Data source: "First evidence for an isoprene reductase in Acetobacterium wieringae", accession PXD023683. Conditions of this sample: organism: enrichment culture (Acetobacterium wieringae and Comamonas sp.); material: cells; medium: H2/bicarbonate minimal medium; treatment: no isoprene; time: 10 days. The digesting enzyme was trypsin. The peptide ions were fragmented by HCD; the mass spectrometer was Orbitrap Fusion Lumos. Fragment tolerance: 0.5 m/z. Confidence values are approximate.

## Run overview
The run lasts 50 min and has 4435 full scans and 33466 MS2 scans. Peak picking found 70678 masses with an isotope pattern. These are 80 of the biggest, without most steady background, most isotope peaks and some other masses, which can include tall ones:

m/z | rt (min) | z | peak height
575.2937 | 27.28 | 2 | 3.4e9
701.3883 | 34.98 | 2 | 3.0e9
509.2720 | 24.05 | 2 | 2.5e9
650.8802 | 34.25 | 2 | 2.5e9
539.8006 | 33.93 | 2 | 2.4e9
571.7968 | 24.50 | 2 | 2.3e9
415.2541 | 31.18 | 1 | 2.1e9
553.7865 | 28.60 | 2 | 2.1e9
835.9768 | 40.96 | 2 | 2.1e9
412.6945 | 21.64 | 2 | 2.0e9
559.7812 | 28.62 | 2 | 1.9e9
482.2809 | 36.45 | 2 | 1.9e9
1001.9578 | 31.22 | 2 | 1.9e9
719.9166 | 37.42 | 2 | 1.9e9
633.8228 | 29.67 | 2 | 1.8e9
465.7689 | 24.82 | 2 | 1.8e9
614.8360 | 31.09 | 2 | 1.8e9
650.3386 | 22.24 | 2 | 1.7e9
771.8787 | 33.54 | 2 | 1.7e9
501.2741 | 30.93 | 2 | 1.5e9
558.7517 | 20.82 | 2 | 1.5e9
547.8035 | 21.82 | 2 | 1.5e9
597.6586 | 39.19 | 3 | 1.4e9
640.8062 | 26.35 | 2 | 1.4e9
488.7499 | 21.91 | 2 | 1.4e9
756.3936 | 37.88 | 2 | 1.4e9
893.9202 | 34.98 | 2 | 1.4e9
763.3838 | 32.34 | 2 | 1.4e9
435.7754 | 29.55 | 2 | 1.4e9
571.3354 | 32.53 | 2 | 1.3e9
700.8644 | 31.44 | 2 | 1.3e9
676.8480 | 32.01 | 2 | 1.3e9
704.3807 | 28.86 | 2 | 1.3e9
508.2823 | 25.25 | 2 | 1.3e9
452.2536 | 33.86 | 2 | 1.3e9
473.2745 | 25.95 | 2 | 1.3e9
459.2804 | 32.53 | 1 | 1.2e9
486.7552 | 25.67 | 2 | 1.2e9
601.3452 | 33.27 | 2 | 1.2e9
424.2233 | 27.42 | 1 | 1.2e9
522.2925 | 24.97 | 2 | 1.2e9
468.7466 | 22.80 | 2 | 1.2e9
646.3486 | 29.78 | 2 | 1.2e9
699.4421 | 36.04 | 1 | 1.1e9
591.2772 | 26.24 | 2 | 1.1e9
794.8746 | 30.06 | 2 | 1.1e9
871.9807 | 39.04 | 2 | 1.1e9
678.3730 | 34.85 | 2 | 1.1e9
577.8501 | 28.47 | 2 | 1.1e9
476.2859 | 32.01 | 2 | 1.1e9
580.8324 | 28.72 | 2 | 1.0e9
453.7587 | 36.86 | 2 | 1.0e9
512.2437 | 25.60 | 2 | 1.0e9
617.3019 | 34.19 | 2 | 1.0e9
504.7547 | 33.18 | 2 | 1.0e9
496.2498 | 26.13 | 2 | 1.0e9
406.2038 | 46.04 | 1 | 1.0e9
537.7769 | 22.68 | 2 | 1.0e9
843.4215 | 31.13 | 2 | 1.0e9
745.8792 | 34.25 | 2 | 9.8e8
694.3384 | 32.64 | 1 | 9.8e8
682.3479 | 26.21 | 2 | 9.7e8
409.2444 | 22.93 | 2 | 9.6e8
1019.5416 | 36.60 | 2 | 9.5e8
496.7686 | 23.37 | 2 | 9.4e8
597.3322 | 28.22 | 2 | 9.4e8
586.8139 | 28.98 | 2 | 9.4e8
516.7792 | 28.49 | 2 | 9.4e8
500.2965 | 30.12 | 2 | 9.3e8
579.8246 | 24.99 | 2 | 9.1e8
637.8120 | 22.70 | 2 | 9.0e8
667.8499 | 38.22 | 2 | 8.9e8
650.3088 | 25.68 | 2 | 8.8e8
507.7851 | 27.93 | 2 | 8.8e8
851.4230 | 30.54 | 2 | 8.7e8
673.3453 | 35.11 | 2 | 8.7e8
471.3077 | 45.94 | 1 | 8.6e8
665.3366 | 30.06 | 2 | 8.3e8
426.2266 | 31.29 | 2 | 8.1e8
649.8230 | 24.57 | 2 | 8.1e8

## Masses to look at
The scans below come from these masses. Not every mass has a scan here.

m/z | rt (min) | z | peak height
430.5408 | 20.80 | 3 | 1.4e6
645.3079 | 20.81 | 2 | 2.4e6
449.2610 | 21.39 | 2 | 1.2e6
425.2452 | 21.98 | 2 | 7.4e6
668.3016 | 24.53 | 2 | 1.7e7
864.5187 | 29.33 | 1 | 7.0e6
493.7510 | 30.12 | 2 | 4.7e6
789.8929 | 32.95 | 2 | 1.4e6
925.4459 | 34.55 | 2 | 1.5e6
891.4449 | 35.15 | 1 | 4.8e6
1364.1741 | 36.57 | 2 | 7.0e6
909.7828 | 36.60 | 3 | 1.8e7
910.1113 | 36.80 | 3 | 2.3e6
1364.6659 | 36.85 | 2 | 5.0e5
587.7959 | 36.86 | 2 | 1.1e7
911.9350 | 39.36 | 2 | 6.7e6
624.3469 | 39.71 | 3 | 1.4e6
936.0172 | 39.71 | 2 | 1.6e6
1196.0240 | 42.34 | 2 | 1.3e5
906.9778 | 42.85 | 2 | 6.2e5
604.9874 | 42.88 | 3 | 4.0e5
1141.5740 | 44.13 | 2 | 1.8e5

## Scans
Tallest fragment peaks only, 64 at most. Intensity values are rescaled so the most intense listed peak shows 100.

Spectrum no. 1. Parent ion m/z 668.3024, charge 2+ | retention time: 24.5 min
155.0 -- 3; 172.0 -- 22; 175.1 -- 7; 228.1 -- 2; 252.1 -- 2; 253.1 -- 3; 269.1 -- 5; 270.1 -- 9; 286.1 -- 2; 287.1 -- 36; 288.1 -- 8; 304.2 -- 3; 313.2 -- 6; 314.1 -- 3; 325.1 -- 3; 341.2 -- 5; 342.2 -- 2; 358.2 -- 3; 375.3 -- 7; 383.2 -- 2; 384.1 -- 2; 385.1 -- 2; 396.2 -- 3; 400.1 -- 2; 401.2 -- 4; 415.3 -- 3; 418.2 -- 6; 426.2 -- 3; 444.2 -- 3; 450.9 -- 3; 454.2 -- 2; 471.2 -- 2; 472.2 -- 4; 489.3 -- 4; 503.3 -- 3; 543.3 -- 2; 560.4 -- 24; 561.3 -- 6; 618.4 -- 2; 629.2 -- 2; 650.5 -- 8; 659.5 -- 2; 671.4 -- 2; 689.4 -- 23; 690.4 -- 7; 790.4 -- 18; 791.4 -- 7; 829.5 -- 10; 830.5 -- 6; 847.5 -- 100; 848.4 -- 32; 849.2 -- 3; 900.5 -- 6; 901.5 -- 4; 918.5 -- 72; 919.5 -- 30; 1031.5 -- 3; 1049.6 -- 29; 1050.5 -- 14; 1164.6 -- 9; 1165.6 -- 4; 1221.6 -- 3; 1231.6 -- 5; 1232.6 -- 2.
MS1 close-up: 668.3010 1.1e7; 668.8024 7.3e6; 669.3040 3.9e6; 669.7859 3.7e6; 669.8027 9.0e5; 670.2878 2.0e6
Fragment matches: 175.1 [y1], 375.3 [y3], 503.3 [y4], 560.4 [y5], 689.4 [y6], 790.4 [y7], 847.5 [y8], 918.5 [y9], 1049.6 [y10], 1164.6 [y11], 1221.6 [y12], 172.0 [b2], 287.1 [b3], 418.2 [b4], 489.3 [b5], 358.2 [y3-NH3], 543.3 [y5-NH3], 671.4 [y6-H2O], 829.5 [y8-H2O], 900.5 [y9-H2O], 155.0 [b2-NH3], 269.1 [b3-H2O], 270.1 [b3-NH3], 400.1 [b4-H2O], 401.2 [b4-NH3], 471.2 [b5-H2O], 472.2 [b5-NH3], 629.2 [b7-H2O], 561.3 [y5 isotope], 690.4 [y6 isotope], 791.4 [y7 isotope], 848.4 [y8 isotope], 919.5 [y9 isotope], 1050.5 [y10 isotope], 1165.6 [y11 isotope]
Interpretation: NGDMAGTEGQSLR
Certainty: 0.99

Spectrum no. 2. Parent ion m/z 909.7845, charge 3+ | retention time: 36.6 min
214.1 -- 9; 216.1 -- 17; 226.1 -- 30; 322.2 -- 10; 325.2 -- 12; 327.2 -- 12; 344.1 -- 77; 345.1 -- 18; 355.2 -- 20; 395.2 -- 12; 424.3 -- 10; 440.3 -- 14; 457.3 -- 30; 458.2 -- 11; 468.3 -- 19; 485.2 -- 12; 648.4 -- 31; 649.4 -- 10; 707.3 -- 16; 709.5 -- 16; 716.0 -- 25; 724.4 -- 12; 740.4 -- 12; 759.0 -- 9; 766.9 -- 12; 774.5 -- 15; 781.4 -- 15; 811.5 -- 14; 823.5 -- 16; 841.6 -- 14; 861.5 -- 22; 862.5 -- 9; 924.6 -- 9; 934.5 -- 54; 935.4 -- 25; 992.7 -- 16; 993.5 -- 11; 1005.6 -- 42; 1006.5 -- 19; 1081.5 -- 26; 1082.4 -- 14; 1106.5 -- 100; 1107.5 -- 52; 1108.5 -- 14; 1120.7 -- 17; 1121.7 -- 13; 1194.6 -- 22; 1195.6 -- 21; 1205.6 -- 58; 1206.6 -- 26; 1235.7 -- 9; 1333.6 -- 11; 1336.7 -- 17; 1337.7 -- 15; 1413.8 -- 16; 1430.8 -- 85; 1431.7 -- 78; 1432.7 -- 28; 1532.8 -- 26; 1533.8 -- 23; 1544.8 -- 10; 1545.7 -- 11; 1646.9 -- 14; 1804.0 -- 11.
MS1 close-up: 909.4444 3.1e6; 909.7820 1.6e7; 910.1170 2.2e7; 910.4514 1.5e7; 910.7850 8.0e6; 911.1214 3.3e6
Fragment matches: 322.2 [y2], 485.2 [y3], 648.4 [y4], 934.5 [y7], 1005.6 [y8], 1106.5 [y9], 1205.6 [y10], 1333.6 [y11], 1430.8 [y12], 716.0 [y12++], 1544.8 [y13], 823.5 [y14++], 1804.0 [y16], 216.1 [b2], 344.1 [b3], 457.3 [b4], 740.4 [b7], 811.5 [b8], 924.6 [b9], 327.2 [b3-NH3], 440.3 [b4-NH3], 1194.6 [b23-H2O++], 458.2 [b4 isotope], 935.4 [y7 isotope], 1006.5 [y8 isotope], 1107.5 [y9 isotope], 1206.6 [y10 isotope], 1431.7 [y12 isotope], 1545.7 [y13 isotope]
Interpretation: TNQIPSVALSATNPQVTAGNDYYFR
Certainty: 0.99

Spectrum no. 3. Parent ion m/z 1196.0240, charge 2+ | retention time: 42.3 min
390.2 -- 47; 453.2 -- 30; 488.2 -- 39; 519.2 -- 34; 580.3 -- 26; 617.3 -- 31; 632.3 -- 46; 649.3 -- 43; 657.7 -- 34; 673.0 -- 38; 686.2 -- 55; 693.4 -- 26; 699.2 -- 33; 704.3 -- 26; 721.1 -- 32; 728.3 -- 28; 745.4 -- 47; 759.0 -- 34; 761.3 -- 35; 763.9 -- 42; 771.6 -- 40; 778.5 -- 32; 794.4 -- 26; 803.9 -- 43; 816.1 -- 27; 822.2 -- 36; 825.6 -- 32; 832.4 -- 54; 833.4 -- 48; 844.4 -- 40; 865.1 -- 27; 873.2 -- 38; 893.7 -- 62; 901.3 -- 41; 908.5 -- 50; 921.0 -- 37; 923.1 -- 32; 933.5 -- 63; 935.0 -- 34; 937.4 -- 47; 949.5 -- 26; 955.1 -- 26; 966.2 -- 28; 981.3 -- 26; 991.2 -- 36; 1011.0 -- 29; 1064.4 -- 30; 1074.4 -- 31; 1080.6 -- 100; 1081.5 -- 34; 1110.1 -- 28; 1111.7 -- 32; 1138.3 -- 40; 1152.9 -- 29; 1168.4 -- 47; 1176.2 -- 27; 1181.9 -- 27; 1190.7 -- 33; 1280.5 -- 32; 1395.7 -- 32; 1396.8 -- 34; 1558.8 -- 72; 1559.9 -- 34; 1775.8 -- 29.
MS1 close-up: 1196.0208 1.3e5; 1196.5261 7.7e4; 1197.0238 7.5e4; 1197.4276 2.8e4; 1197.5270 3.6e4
Fragment matches: 390.2 [y3], 519.2 [y4], 632.3 [y5], 745.4 [y6], 832.4 [y7], 933.5 [y8], 1080.6 [y9], 1280.5 [y11], 1395.7 [y12], 1558.8 [y13], 844.4 [y14++], 488.2 [b4], 617.3 [b5], 704.3 [b6], 728.3 [y6-NH3], 686.2 [b6-H2O], 816.1 [b7-NH3], 1081.5 [y9 isotope], 1396.8 [y12 isotope], 1559.9 [y13 isotope]
Interpretation: NDEEESEYDSIFTSLLENEK
Certainty: 0.99

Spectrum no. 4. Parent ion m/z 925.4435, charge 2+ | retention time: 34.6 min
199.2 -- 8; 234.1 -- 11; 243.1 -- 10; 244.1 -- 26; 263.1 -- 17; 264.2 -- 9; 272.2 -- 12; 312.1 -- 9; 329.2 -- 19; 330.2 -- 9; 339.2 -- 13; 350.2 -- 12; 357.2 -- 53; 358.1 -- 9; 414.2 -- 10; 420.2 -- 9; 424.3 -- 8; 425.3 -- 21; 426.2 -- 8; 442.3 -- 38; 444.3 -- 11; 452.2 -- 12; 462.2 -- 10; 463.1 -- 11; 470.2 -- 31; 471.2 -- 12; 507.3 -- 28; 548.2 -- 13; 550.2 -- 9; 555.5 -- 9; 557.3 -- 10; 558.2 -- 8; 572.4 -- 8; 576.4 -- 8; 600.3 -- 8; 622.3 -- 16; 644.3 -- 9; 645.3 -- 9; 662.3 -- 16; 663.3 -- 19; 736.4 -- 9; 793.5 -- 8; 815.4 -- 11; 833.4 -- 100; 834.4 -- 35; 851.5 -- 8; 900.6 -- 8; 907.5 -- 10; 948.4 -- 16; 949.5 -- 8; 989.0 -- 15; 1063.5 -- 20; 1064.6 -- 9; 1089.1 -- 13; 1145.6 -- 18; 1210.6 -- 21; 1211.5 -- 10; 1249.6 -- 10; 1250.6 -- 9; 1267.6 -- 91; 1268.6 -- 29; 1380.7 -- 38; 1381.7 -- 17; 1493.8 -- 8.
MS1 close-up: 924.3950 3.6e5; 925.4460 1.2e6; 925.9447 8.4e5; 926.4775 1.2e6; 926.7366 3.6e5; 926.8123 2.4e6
Fragment matches: 234.1 [y2], 420.2 [y4], 507.3 [y5], 622.3 [y6], 736.4 [y7], 833.4 [y8], 948.4 [y9], 1063.5 [y10], 1210.6 [y11], 1267.6 [y12], 1380.7 [y13], 1493.8 [y14], 357.2 [b4], 470.2 [b5], 815.4 [y8-H2O], 339.2 [b4-H2O], 452.2 [b5-H2O], 329.2 [a4], 442.3 [a5], 358.1 [b4 isotope], 471.2 [b5 isotope], 834.4 [y8 isotope], 949.5 [y9 isotope], 1064.6 [y10 isotope], 1211.5 [y11 isotope], 1268.6 [y12 isotope], 1381.7 [y13 isotope]
Interpretation: LGGEIIGFDDPNN(deam)SSVSK
Certainty: 0.85
Runners-up: LGGEIIGFDDPN(deam)NSSVSK (prob. 0.15)

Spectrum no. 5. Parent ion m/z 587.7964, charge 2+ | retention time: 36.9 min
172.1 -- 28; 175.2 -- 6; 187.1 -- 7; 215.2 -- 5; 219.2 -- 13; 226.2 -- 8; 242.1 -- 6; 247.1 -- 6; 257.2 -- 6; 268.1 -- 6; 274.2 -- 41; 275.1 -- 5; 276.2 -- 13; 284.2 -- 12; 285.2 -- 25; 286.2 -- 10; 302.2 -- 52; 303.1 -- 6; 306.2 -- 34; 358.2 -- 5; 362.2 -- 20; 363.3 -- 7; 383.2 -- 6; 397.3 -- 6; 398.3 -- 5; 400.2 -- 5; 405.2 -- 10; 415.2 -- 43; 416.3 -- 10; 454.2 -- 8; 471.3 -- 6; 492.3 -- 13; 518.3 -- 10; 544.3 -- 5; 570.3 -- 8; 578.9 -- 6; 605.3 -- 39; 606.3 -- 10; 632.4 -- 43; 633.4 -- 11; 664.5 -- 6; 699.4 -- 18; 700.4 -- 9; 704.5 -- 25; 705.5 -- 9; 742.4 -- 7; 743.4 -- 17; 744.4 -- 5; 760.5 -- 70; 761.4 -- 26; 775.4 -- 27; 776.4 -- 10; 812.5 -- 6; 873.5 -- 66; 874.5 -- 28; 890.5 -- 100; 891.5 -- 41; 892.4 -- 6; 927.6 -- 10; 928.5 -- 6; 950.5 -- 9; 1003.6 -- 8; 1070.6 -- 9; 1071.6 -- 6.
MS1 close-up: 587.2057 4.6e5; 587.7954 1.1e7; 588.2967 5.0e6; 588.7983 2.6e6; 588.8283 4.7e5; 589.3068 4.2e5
Fragment matches: 175.2 [y1], 306.2 [y2], 492.3 [y4], 605.3 [y5], 704.5 [y6], 775.4 [y7], 890.5 [y8], 1003.6 [y9], 172.1 [b2], 285.2 [b3], 400.2 [b4], 471.3 [b5], 570.3 [b6], 268.1 [b3-NH3], 383.2 [b4-NH3], 454.2 [b5-NH3], 257.2 [a3], 578.9 [p-H2O++], 606.3 [y5 isotope], 705.5 [y6 isotope], 776.4 [y7 isotope], 891.5 [y8 isotope]
Interpretation: NGIDAVLADMR
Certainty: 0.98

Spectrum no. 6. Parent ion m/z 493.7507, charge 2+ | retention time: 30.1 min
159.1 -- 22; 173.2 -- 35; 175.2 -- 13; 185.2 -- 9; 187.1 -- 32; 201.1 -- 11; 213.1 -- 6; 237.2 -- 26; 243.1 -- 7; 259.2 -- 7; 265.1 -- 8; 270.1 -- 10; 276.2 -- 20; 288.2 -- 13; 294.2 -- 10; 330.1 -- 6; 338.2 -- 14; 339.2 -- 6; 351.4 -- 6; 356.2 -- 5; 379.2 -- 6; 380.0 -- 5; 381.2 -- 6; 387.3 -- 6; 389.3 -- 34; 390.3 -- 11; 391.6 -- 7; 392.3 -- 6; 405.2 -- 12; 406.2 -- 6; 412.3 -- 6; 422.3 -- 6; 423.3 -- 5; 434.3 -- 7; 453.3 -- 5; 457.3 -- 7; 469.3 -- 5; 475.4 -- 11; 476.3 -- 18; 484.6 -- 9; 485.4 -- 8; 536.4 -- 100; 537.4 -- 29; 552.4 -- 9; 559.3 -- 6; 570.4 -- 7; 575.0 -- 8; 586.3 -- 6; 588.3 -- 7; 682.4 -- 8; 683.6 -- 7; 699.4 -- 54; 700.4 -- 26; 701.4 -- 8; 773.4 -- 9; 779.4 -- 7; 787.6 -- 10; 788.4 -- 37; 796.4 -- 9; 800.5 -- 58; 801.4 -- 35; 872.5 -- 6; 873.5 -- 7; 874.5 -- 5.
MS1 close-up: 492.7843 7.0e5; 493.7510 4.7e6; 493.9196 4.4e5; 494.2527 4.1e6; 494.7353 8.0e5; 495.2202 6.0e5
Fragment matches: 175.2 [y1], 276.2 [y2], 389.3 [y3], 536.4 [y4], 699.4 [y5], 800.5 [y6], 187.1 [b2], 288.2 [b3], 259.2 [y2-NH3], 270.1 [b3-H2O], 159.1 [a2], 484.6 [p-H2O++], 390.3 [y3 isotope], 537.4 [y4 isotope], 700.4 [y5 isotope], 801.4 [y6 isotope]
Interpretation: GETYFITR
Certainty: 0.95

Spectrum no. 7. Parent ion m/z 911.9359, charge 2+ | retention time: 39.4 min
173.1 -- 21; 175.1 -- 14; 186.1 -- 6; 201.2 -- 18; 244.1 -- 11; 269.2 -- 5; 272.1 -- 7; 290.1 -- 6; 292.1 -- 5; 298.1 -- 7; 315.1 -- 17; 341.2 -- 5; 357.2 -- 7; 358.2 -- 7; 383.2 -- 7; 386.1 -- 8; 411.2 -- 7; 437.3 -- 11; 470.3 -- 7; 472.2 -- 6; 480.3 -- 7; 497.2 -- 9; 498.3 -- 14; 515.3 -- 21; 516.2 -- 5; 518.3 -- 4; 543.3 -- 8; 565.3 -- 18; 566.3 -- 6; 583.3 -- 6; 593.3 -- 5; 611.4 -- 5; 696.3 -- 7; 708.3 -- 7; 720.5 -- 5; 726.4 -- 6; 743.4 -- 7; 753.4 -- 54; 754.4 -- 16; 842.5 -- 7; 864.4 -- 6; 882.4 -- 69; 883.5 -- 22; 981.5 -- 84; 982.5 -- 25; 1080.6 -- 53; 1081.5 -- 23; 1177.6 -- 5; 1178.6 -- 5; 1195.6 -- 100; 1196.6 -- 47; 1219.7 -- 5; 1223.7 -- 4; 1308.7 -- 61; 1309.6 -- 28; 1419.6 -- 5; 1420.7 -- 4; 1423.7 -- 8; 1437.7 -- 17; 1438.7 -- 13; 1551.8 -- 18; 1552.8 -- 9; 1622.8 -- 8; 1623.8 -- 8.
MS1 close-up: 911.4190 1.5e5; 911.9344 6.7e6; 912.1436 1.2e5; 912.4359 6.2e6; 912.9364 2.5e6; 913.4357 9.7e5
Fragment matches: 175.1 [y1], 290.1 [y2], 437.3 [y3], 565.3 [y4], 696.3 [y5], 753.4 [y6], 882.4 [y7], 981.5 [y8], 1080.6 [y9], 1195.6 [y10], 1308.7 [y11], 1437.7 [y12], 1551.8 [y13], 1622.8 [y14], 201.2 [b2], 386.1 [b4], 515.3 [b5], 743.4 [b7], 842.5 [b8], 864.4 [y7-H2O], 1177.6 [y10-H2O], 1178.6 [y10-NH3], 1419.6 [y12-H2O], 497.2 [b5-H2O], 498.3 [b5-NH3], 611.4 [b6-NH3], 726.4 [b7-NH3], 173.1 [a2], 244.1 [a3], 516.2 [b5 isotope], 566.3 [y4 isotope], 754.4 [y6 isotope], 883.5 [y7 isotope], 982.5 [y8 isotope], 1081.5 [y9 isotope], 1196.6 [y10 isotope], 1309.6 [y11 isotope], 1438.7 [y12 isotope], 1552.8 [y13 isotope], 1623.8 [y14 isotope]
Interpretation: SLANELDVVEGMQFDR
Certainty: 0.99

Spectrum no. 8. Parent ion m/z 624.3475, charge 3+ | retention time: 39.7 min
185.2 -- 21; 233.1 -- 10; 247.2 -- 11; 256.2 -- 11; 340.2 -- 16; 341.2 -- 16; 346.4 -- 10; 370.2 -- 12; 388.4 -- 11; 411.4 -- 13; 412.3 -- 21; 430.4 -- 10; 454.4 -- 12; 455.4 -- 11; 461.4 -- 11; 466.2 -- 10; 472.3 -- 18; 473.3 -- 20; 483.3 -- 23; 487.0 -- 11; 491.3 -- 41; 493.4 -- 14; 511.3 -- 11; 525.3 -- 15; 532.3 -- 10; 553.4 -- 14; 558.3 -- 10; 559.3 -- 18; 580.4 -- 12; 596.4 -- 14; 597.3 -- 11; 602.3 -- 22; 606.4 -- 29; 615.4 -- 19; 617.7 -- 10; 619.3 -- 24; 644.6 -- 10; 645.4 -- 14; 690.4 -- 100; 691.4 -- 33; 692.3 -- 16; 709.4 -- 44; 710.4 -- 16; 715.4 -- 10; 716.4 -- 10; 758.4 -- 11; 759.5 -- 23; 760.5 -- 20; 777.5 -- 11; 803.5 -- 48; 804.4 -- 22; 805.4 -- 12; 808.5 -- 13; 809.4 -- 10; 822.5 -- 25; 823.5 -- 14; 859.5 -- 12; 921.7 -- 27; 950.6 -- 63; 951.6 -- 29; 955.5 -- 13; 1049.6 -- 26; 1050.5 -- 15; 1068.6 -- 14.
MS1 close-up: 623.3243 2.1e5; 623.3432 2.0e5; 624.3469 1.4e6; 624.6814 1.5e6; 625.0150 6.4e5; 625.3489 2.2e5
Fragment matches: 491.3 [y5], 619.3 [y6], 690.4 [y7], 803.5 [y8], 950.6 [y9], 1049.6 [y10], 525.3 [y10++], 808.5 [y15++], 185.2 [b2], 256.2 [b3], 483.3 [b5], 580.4 [b6], 709.4 [b7], 822.5 [b8], 921.7 [b9], 461.4 [b9++], 1068.6 [b10], 473.3 [y5-H2O], 691.4 [y7 isotope], 710.4 [b7 isotope], 804.4 [y8 isotope], 823.5 [b8 isotope], 951.6 [y9 isotope], 1050.5 [y10 isotope]
Interpretation: IAAINPEIVFIAQGSEAK
Certainty: 0.99

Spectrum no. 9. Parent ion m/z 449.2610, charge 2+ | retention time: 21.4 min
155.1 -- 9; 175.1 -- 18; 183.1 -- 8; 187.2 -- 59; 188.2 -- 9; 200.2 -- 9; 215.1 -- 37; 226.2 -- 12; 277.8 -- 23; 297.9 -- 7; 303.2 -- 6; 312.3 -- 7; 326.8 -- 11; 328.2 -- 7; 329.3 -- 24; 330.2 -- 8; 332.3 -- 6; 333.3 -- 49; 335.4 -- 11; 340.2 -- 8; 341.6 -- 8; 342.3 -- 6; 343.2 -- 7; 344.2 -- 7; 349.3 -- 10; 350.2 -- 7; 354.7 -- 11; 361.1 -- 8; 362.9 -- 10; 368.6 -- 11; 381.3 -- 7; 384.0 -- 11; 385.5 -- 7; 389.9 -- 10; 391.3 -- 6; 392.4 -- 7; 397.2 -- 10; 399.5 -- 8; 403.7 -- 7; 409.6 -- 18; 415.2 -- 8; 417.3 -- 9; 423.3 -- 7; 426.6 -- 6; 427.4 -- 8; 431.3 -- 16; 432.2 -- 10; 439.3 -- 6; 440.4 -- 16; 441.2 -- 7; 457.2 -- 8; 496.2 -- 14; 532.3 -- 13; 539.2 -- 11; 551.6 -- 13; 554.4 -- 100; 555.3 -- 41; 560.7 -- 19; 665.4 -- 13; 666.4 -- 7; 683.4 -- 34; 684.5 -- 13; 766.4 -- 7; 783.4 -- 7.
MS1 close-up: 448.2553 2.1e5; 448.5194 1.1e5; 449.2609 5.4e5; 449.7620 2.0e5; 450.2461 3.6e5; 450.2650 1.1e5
Fragment matches: 175.1 [y1], 329.3 [y3], 457.2 [y4], 554.4 [y5], 277.8 [y5++], 683.4 [y6], 342.3 [y6++], 215.1 [b2], 344.2 [b3], 312.3 [y3-NH3], 439.3 [y4-H2O], 665.4 [y6-H2O], 423.3 [b4-H2O], 187.2 [a2], 440.4 [p-H2O++], 555.3 [y5 isotope], 684.5 [y6 isotope]
Interpretation: TLEPKPGR
Certainty: 0.99

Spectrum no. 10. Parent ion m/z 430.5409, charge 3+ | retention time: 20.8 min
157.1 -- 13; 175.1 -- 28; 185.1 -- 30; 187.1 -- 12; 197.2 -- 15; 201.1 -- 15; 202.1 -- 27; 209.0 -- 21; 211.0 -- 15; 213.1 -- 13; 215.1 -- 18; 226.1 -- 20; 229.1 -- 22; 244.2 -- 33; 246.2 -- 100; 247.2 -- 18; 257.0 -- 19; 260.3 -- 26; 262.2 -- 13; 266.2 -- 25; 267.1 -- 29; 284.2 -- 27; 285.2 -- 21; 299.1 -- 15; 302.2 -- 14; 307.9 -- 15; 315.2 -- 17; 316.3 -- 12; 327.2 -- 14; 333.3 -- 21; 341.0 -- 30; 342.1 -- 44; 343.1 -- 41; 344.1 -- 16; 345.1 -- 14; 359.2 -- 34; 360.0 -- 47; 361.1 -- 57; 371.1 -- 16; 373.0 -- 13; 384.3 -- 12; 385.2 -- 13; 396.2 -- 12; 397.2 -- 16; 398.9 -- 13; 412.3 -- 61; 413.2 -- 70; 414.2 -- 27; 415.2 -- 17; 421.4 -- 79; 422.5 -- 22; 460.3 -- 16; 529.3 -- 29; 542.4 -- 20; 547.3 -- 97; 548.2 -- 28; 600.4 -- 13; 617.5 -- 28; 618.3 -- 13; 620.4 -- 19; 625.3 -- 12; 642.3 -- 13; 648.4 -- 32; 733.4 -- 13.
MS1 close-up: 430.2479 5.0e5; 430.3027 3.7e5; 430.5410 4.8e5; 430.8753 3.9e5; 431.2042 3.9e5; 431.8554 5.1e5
Fragment matches: 175.1 [y1], 246.2 [y2], 361.1 [y3], 547.3 [y5], 648.4 [y6], 529.3 [b5], 642.3 [b6], 548.2 [y5 isotope]
Interpretation: GNDKNLTGEDAR
Certainty: 0.99

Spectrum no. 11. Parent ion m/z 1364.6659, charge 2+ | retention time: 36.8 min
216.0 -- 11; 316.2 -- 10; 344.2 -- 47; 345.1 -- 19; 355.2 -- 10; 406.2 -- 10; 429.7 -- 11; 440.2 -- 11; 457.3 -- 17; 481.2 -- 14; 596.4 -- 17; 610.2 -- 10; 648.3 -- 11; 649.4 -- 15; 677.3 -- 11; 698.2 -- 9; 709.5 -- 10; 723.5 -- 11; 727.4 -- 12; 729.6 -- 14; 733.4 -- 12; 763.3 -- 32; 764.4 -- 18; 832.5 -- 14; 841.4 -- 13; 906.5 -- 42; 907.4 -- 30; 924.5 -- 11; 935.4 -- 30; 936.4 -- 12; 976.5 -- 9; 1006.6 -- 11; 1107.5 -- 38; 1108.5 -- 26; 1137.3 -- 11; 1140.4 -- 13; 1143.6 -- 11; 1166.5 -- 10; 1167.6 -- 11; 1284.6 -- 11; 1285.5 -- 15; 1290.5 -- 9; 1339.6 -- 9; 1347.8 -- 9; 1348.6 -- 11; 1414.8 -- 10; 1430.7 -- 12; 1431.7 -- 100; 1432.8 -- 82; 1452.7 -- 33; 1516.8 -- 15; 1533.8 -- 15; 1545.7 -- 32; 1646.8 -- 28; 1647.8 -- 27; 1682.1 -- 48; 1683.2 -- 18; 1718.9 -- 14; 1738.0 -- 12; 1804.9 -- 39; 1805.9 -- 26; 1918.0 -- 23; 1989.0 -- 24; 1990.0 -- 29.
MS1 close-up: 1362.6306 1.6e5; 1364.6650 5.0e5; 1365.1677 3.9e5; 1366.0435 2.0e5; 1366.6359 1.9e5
Compared with scan 2, this peptide measures about 0.99 Da heavier. Shared peaks include scan 2's b2, b3, b4, b9 and y4.
Fragment matches: 648.3 [y4], 763.3 [y5], 935.4 [y7], 1006.6 [y8], 1107.5 [y9], 1431.7 [y12], 1545.7 [y13], 1646.8 [y14], 1804.9 [y16], 1918.0 [y17], 1989.0 [y18], 216.0 [b2], 344.2 [b3], 457.3 [b4], 924.5 [b9], 440.2 [b4-NH3], 723.5 [b7-NH3], 906.5 [b9-H2O], 316.2 [a3], 764.4 [y5 isotope], 936.4 [y7 isotope], 1108.5 [y9 isotope], 1432.8 [y12 isotope], 1647.8 [y14 isotope], 1805.9 [y16 isotope], 1990.0 [y18 isotope]
Interpretation: TNQIPSVALSATNPQVTAGN(deam)DYYFR
Certainty: 0.95

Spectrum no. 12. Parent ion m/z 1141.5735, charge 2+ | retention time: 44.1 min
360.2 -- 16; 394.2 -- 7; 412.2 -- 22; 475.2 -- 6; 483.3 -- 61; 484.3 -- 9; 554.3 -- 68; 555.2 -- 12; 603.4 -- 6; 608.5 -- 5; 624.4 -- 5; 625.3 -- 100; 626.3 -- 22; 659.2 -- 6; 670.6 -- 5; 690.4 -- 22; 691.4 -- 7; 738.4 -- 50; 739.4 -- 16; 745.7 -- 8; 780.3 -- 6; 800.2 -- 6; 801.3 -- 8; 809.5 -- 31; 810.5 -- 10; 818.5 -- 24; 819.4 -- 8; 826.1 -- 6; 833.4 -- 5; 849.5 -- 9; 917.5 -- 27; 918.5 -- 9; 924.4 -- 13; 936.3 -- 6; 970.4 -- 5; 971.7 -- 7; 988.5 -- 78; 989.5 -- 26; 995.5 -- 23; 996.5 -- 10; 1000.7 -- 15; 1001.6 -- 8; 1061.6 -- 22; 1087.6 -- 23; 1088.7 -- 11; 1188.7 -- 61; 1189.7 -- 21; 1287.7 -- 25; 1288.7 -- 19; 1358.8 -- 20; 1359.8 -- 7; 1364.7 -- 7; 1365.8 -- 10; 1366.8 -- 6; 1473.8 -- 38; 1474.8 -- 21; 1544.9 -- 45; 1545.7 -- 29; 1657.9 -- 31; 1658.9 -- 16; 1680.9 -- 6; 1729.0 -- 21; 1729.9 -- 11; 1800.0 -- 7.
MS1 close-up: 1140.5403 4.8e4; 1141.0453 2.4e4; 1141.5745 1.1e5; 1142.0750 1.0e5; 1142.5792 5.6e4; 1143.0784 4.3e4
Fragment matches: 360.2 [y3], 475.2 [y4], 603.4 [y5], 690.4 [y6], 818.5 [y7], 917.5 [y8], 988.5 [y9], 1087.6 [y10], 1188.7 [y11], 1287.7 [y12], 1358.8 [y13], 1473.8 [y14], 1544.9 [y15], 1657.9 [y16], 1729.0 [y17], 1800.0 [y18], 936.3 [y19++], 412.2 [b4], 483.3 [b5], 554.3 [b6], 625.3 [b7], 738.4 [b8], 809.5 [b9], 924.4 [b10], 995.5 [b11], 1365.8 [b15], 801.3 [y7-NH3], 970.4 [y9-H2O], 394.2 [b4-H2O], 608.5 [b7-NH3], 484.3 [b5 isotope], 555.2 [b6 isotope], 626.3 [b7 isotope], 691.4 [y6 isotope], 739.4 [b8 isotope], 810.5 [b9 isotope], 819.4 [y7 isotope], 918.5 [y8 isotope], 989.5 [y9 isotope], 996.5 [b11 isotope], 1088.7 [y10 isotope], 1189.7 [y11 isotope], 1288.7 [y12 isotope], 1359.8 [y13 isotope], 1366.8 [b15 isotope], 1474.8 [y14 isotope], 1545.7 [y15 isotope], 1658.9 [y16 isotope], 1729.9 [y17 isotope]
Interpretation: (pyro)-QATQAAALADAVTVAVQSQDQGR
Certainty: 0.99

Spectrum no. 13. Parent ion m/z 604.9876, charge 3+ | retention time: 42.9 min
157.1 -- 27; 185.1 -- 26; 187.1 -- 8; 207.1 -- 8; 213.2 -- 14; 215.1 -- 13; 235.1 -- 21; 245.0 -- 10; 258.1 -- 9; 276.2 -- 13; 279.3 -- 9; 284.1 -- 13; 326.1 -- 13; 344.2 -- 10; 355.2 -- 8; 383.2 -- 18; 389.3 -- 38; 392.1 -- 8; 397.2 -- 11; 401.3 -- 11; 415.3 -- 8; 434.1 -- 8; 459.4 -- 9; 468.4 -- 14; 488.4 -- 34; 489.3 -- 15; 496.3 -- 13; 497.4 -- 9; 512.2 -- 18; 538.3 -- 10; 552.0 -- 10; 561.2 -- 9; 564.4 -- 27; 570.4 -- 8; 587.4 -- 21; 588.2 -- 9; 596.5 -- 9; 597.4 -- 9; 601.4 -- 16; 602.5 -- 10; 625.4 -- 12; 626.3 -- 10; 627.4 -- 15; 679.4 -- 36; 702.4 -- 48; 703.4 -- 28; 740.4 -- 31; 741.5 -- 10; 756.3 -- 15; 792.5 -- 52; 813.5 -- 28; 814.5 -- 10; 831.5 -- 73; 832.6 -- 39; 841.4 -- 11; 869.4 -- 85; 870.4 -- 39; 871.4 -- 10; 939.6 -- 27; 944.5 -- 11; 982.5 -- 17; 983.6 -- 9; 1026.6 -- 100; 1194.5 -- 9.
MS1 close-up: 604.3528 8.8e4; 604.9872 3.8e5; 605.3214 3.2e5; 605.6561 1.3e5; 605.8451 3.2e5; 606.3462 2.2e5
Fragment matches: 276.2 [y2], 389.3 [y3], 488.4 [y4], 601.4 [y5], 702.4 [y6], 831.5 [y7], 944.5 [y8], 326.1 [b3], 397.2 [b4], 496.3 [b5], 625.4 [b6], 740.4 [b7], 869.4 [b8], 982.5 [b9], 258.1 [y2-H2O], 813.5 [y7-H2O], 1194.5 [b11-H2O], 489.3 [y4 isotope], 703.4 [y6 isotope], 741.5 [b7 isotope], 832.6 [y7 isotope], 870.4 [b8 isotope], 983.6 [b9 isotope]
Interpretation: LPDAVEDEIETIVLEK
Certainty: 0.99

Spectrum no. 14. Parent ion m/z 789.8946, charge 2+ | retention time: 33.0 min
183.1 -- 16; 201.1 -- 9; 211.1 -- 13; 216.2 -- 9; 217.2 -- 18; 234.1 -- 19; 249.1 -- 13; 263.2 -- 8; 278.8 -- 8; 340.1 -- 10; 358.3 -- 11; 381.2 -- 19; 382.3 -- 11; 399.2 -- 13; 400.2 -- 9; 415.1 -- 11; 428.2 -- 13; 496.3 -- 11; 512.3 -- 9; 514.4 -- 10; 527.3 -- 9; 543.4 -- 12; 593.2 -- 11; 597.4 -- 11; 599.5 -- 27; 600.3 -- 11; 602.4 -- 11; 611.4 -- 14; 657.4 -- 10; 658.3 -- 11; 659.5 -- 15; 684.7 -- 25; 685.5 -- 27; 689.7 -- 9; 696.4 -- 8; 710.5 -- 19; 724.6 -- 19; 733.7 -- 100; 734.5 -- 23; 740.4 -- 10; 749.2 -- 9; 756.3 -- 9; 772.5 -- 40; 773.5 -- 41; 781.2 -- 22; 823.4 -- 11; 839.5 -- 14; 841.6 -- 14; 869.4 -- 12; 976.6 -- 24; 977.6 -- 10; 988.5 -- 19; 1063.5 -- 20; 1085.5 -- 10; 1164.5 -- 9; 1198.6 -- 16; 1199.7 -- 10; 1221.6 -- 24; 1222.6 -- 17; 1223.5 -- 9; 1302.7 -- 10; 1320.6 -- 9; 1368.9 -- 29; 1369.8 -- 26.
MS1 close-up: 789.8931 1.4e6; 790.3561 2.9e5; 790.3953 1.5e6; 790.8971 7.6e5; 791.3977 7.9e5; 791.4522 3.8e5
Fragment matches: 234.1 [y2], 381.2 [y3], 496.3 [y4], 597.4 [y5], 710.5 [y6], 839.5 [y7], 976.6 [y8], 1063.5 [y9], 1164.5 [y10], 1221.6 [y11], 611.4 [y11++], 1368.9 [y12], 733.7 [y13++], 211.1 [b2], 358.3 [b3], 415.1 [b4], 740.4 [b7], 869.4 [b8], 1198.6 [b11], 216.2 [y2-H2O], 217.2 [y2-NH3], 340.1 [b3-H2O], 183.1 [a2], 781.2 [p-H2O++], 977.6 [y8 isotope], 1199.7 [b11 isotope], 1222.6 [y11 isotope], 1369.8 [y12 isotope]
Interpretation: LPFGTSHELTDFSK
Certainty: 0.99

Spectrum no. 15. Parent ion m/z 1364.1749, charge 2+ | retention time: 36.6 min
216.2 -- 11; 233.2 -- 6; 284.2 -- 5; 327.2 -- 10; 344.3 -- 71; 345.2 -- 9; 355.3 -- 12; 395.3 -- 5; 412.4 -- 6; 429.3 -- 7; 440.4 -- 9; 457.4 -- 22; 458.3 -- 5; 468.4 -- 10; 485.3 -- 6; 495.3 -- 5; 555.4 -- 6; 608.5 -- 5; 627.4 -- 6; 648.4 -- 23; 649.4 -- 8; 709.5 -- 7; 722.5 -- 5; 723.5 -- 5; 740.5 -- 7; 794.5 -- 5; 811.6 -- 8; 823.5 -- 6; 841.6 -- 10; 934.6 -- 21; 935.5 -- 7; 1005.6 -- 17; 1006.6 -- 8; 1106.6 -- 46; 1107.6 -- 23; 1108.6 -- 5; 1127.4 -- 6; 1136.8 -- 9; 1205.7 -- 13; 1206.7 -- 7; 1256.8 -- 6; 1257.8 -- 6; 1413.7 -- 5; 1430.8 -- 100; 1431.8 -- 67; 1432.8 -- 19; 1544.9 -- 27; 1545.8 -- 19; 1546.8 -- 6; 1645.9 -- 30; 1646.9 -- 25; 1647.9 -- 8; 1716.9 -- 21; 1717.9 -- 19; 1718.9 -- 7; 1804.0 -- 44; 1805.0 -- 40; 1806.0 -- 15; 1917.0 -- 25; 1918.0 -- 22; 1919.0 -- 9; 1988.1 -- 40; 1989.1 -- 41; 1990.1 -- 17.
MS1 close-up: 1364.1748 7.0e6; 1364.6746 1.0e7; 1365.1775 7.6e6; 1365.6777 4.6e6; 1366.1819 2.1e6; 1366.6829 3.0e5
The same neutral mass as scan 2, at another charge and at about the same time. Recurring here: scan 2's y7, y8, y9, y10, y12, y13, y14++ and y16.
Fragment matches: 485.3 [y3], 648.4 [y4], 934.6 [y7], 1005.6 [y8], 1106.6 [y9], 1205.7 [y10], 1430.8 [y12], 1544.9 [y13], 1645.9 [y14], 823.5 [y14++], 1716.9 [y15], 1804.0 [y16], 1917.0 [y17], 1988.1 [y18], 1256.8 [y23++], 216.2 [b2], 344.3 [b3], 457.4 [b4], 740.5 [b7], 811.6 [b8], 468.4 [y3-NH3], 1413.7 [y12-NH3], 327.2 [b3-NH3], 440.4 [b4-NH3], 722.5 [b7-H2O], 723.5 [b7-NH3], 794.5 [b8-NH3], 429.3 [a4], 458.3 [b4 isotope], 649.4 [y4 isotope], 935.5 [y7 isotope], 1006.6 [y8 isotope], 1107.6 [y9 isotope], 1206.7 [y10 isotope], 1431.8 [y12 isotope], 1545.8 [y13 isotope], 1646.9 [y14 isotope], 1717.9 [y15 isotope], 1805.0 [y16 isotope], 1918.0 [y17 isotope], 1989.1 [y18 isotope]
Interpretation: TNQIPSVALSATNPQVTAGNDYYFR
Certainty: 0.99

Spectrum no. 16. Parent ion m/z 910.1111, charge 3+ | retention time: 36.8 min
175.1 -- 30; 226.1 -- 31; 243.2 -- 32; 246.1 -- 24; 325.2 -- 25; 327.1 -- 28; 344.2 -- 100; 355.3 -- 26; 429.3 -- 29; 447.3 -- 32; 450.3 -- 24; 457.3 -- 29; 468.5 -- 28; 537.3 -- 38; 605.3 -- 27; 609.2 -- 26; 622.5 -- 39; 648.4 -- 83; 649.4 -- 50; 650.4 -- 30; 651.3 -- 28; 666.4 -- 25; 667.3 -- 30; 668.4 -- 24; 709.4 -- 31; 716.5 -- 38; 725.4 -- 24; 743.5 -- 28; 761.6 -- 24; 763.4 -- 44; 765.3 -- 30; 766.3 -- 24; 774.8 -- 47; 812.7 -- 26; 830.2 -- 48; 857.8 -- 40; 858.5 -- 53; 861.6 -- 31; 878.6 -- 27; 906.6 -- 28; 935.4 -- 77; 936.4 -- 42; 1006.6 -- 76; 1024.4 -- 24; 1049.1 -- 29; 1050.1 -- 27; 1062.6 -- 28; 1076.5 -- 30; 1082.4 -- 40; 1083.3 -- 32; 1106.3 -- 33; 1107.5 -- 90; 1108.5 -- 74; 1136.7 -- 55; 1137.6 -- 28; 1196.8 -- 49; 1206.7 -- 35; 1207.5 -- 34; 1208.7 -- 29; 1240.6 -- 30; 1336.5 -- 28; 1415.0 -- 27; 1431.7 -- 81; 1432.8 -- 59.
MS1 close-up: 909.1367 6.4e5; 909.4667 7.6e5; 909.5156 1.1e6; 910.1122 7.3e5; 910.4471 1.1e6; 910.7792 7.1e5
Same neutral mass as scan 11, in a different charge state and at about the same time. Recurring here: scan 11's b3, b4, y4, y5, y7, y8, y9 and y12.
Fragment matches: 175.1 [y1], 243.2 [y3++], 648.4 [y4], 763.4 [y5], 878.6 [y6], 935.4 [y7], 1006.6 [y8], 1107.5 [y9], 1206.7 [y10], 1431.7 [y12], 716.5 [y12++], 1136.7 [y21++], 344.2 [b3], 457.3 [b4], 327.1 [b3-NH3], 906.6 [b9-H2O], 429.3 [a4], 936.4 [y7 isotope], 1108.5 [y9 isotope], 1432.8 [y12 isotope]
Interpretation: TNQIPSVALSATNPQVTAGN(deam)DYYFR
Certainty: 0.98

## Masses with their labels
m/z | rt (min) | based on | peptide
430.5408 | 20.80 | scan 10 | GNDKNLTGEDAR
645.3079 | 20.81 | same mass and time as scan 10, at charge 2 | GNDKNLTGEDAR
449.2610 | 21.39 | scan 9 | TLEPKPGR
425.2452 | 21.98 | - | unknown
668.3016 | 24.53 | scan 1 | NGDMAGTEGQSLR
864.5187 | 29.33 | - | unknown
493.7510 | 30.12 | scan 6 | GETYFITR
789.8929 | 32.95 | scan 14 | LPFGTSHELTDFSK
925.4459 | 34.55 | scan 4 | LGGEIIGFDDPNN(deam)SSVSK (site uncertain)
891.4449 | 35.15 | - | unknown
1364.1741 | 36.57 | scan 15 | TNQIPSVALSATNPQVTAGNDYYFR
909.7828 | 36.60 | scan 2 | TNQIPSVALSATNPQVTAGNDYYFR
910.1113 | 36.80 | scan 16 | TNQIPSVALSATNPQVTAGN(deam)DYYFR
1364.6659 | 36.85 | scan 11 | TNQIPSVALSATNPQVTAGN(deam)DYYFR
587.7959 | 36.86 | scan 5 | NGIDAVLADMR
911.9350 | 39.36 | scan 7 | SLANELDVVEGMQFDR
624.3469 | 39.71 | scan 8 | IAAINPEIVFIAQGSEAK
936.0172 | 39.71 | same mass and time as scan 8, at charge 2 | IAAINPEIVFIAQGSEAK
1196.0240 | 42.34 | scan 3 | NDEEESEYDSIFTSLLENEK
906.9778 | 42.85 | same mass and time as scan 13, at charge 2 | LPDAVEDEIETIVLEK
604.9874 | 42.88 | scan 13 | LPDAVEDEIETIVLEK
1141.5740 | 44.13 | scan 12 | (pyro)-QATQAAALADAVTVAVQSQDQGR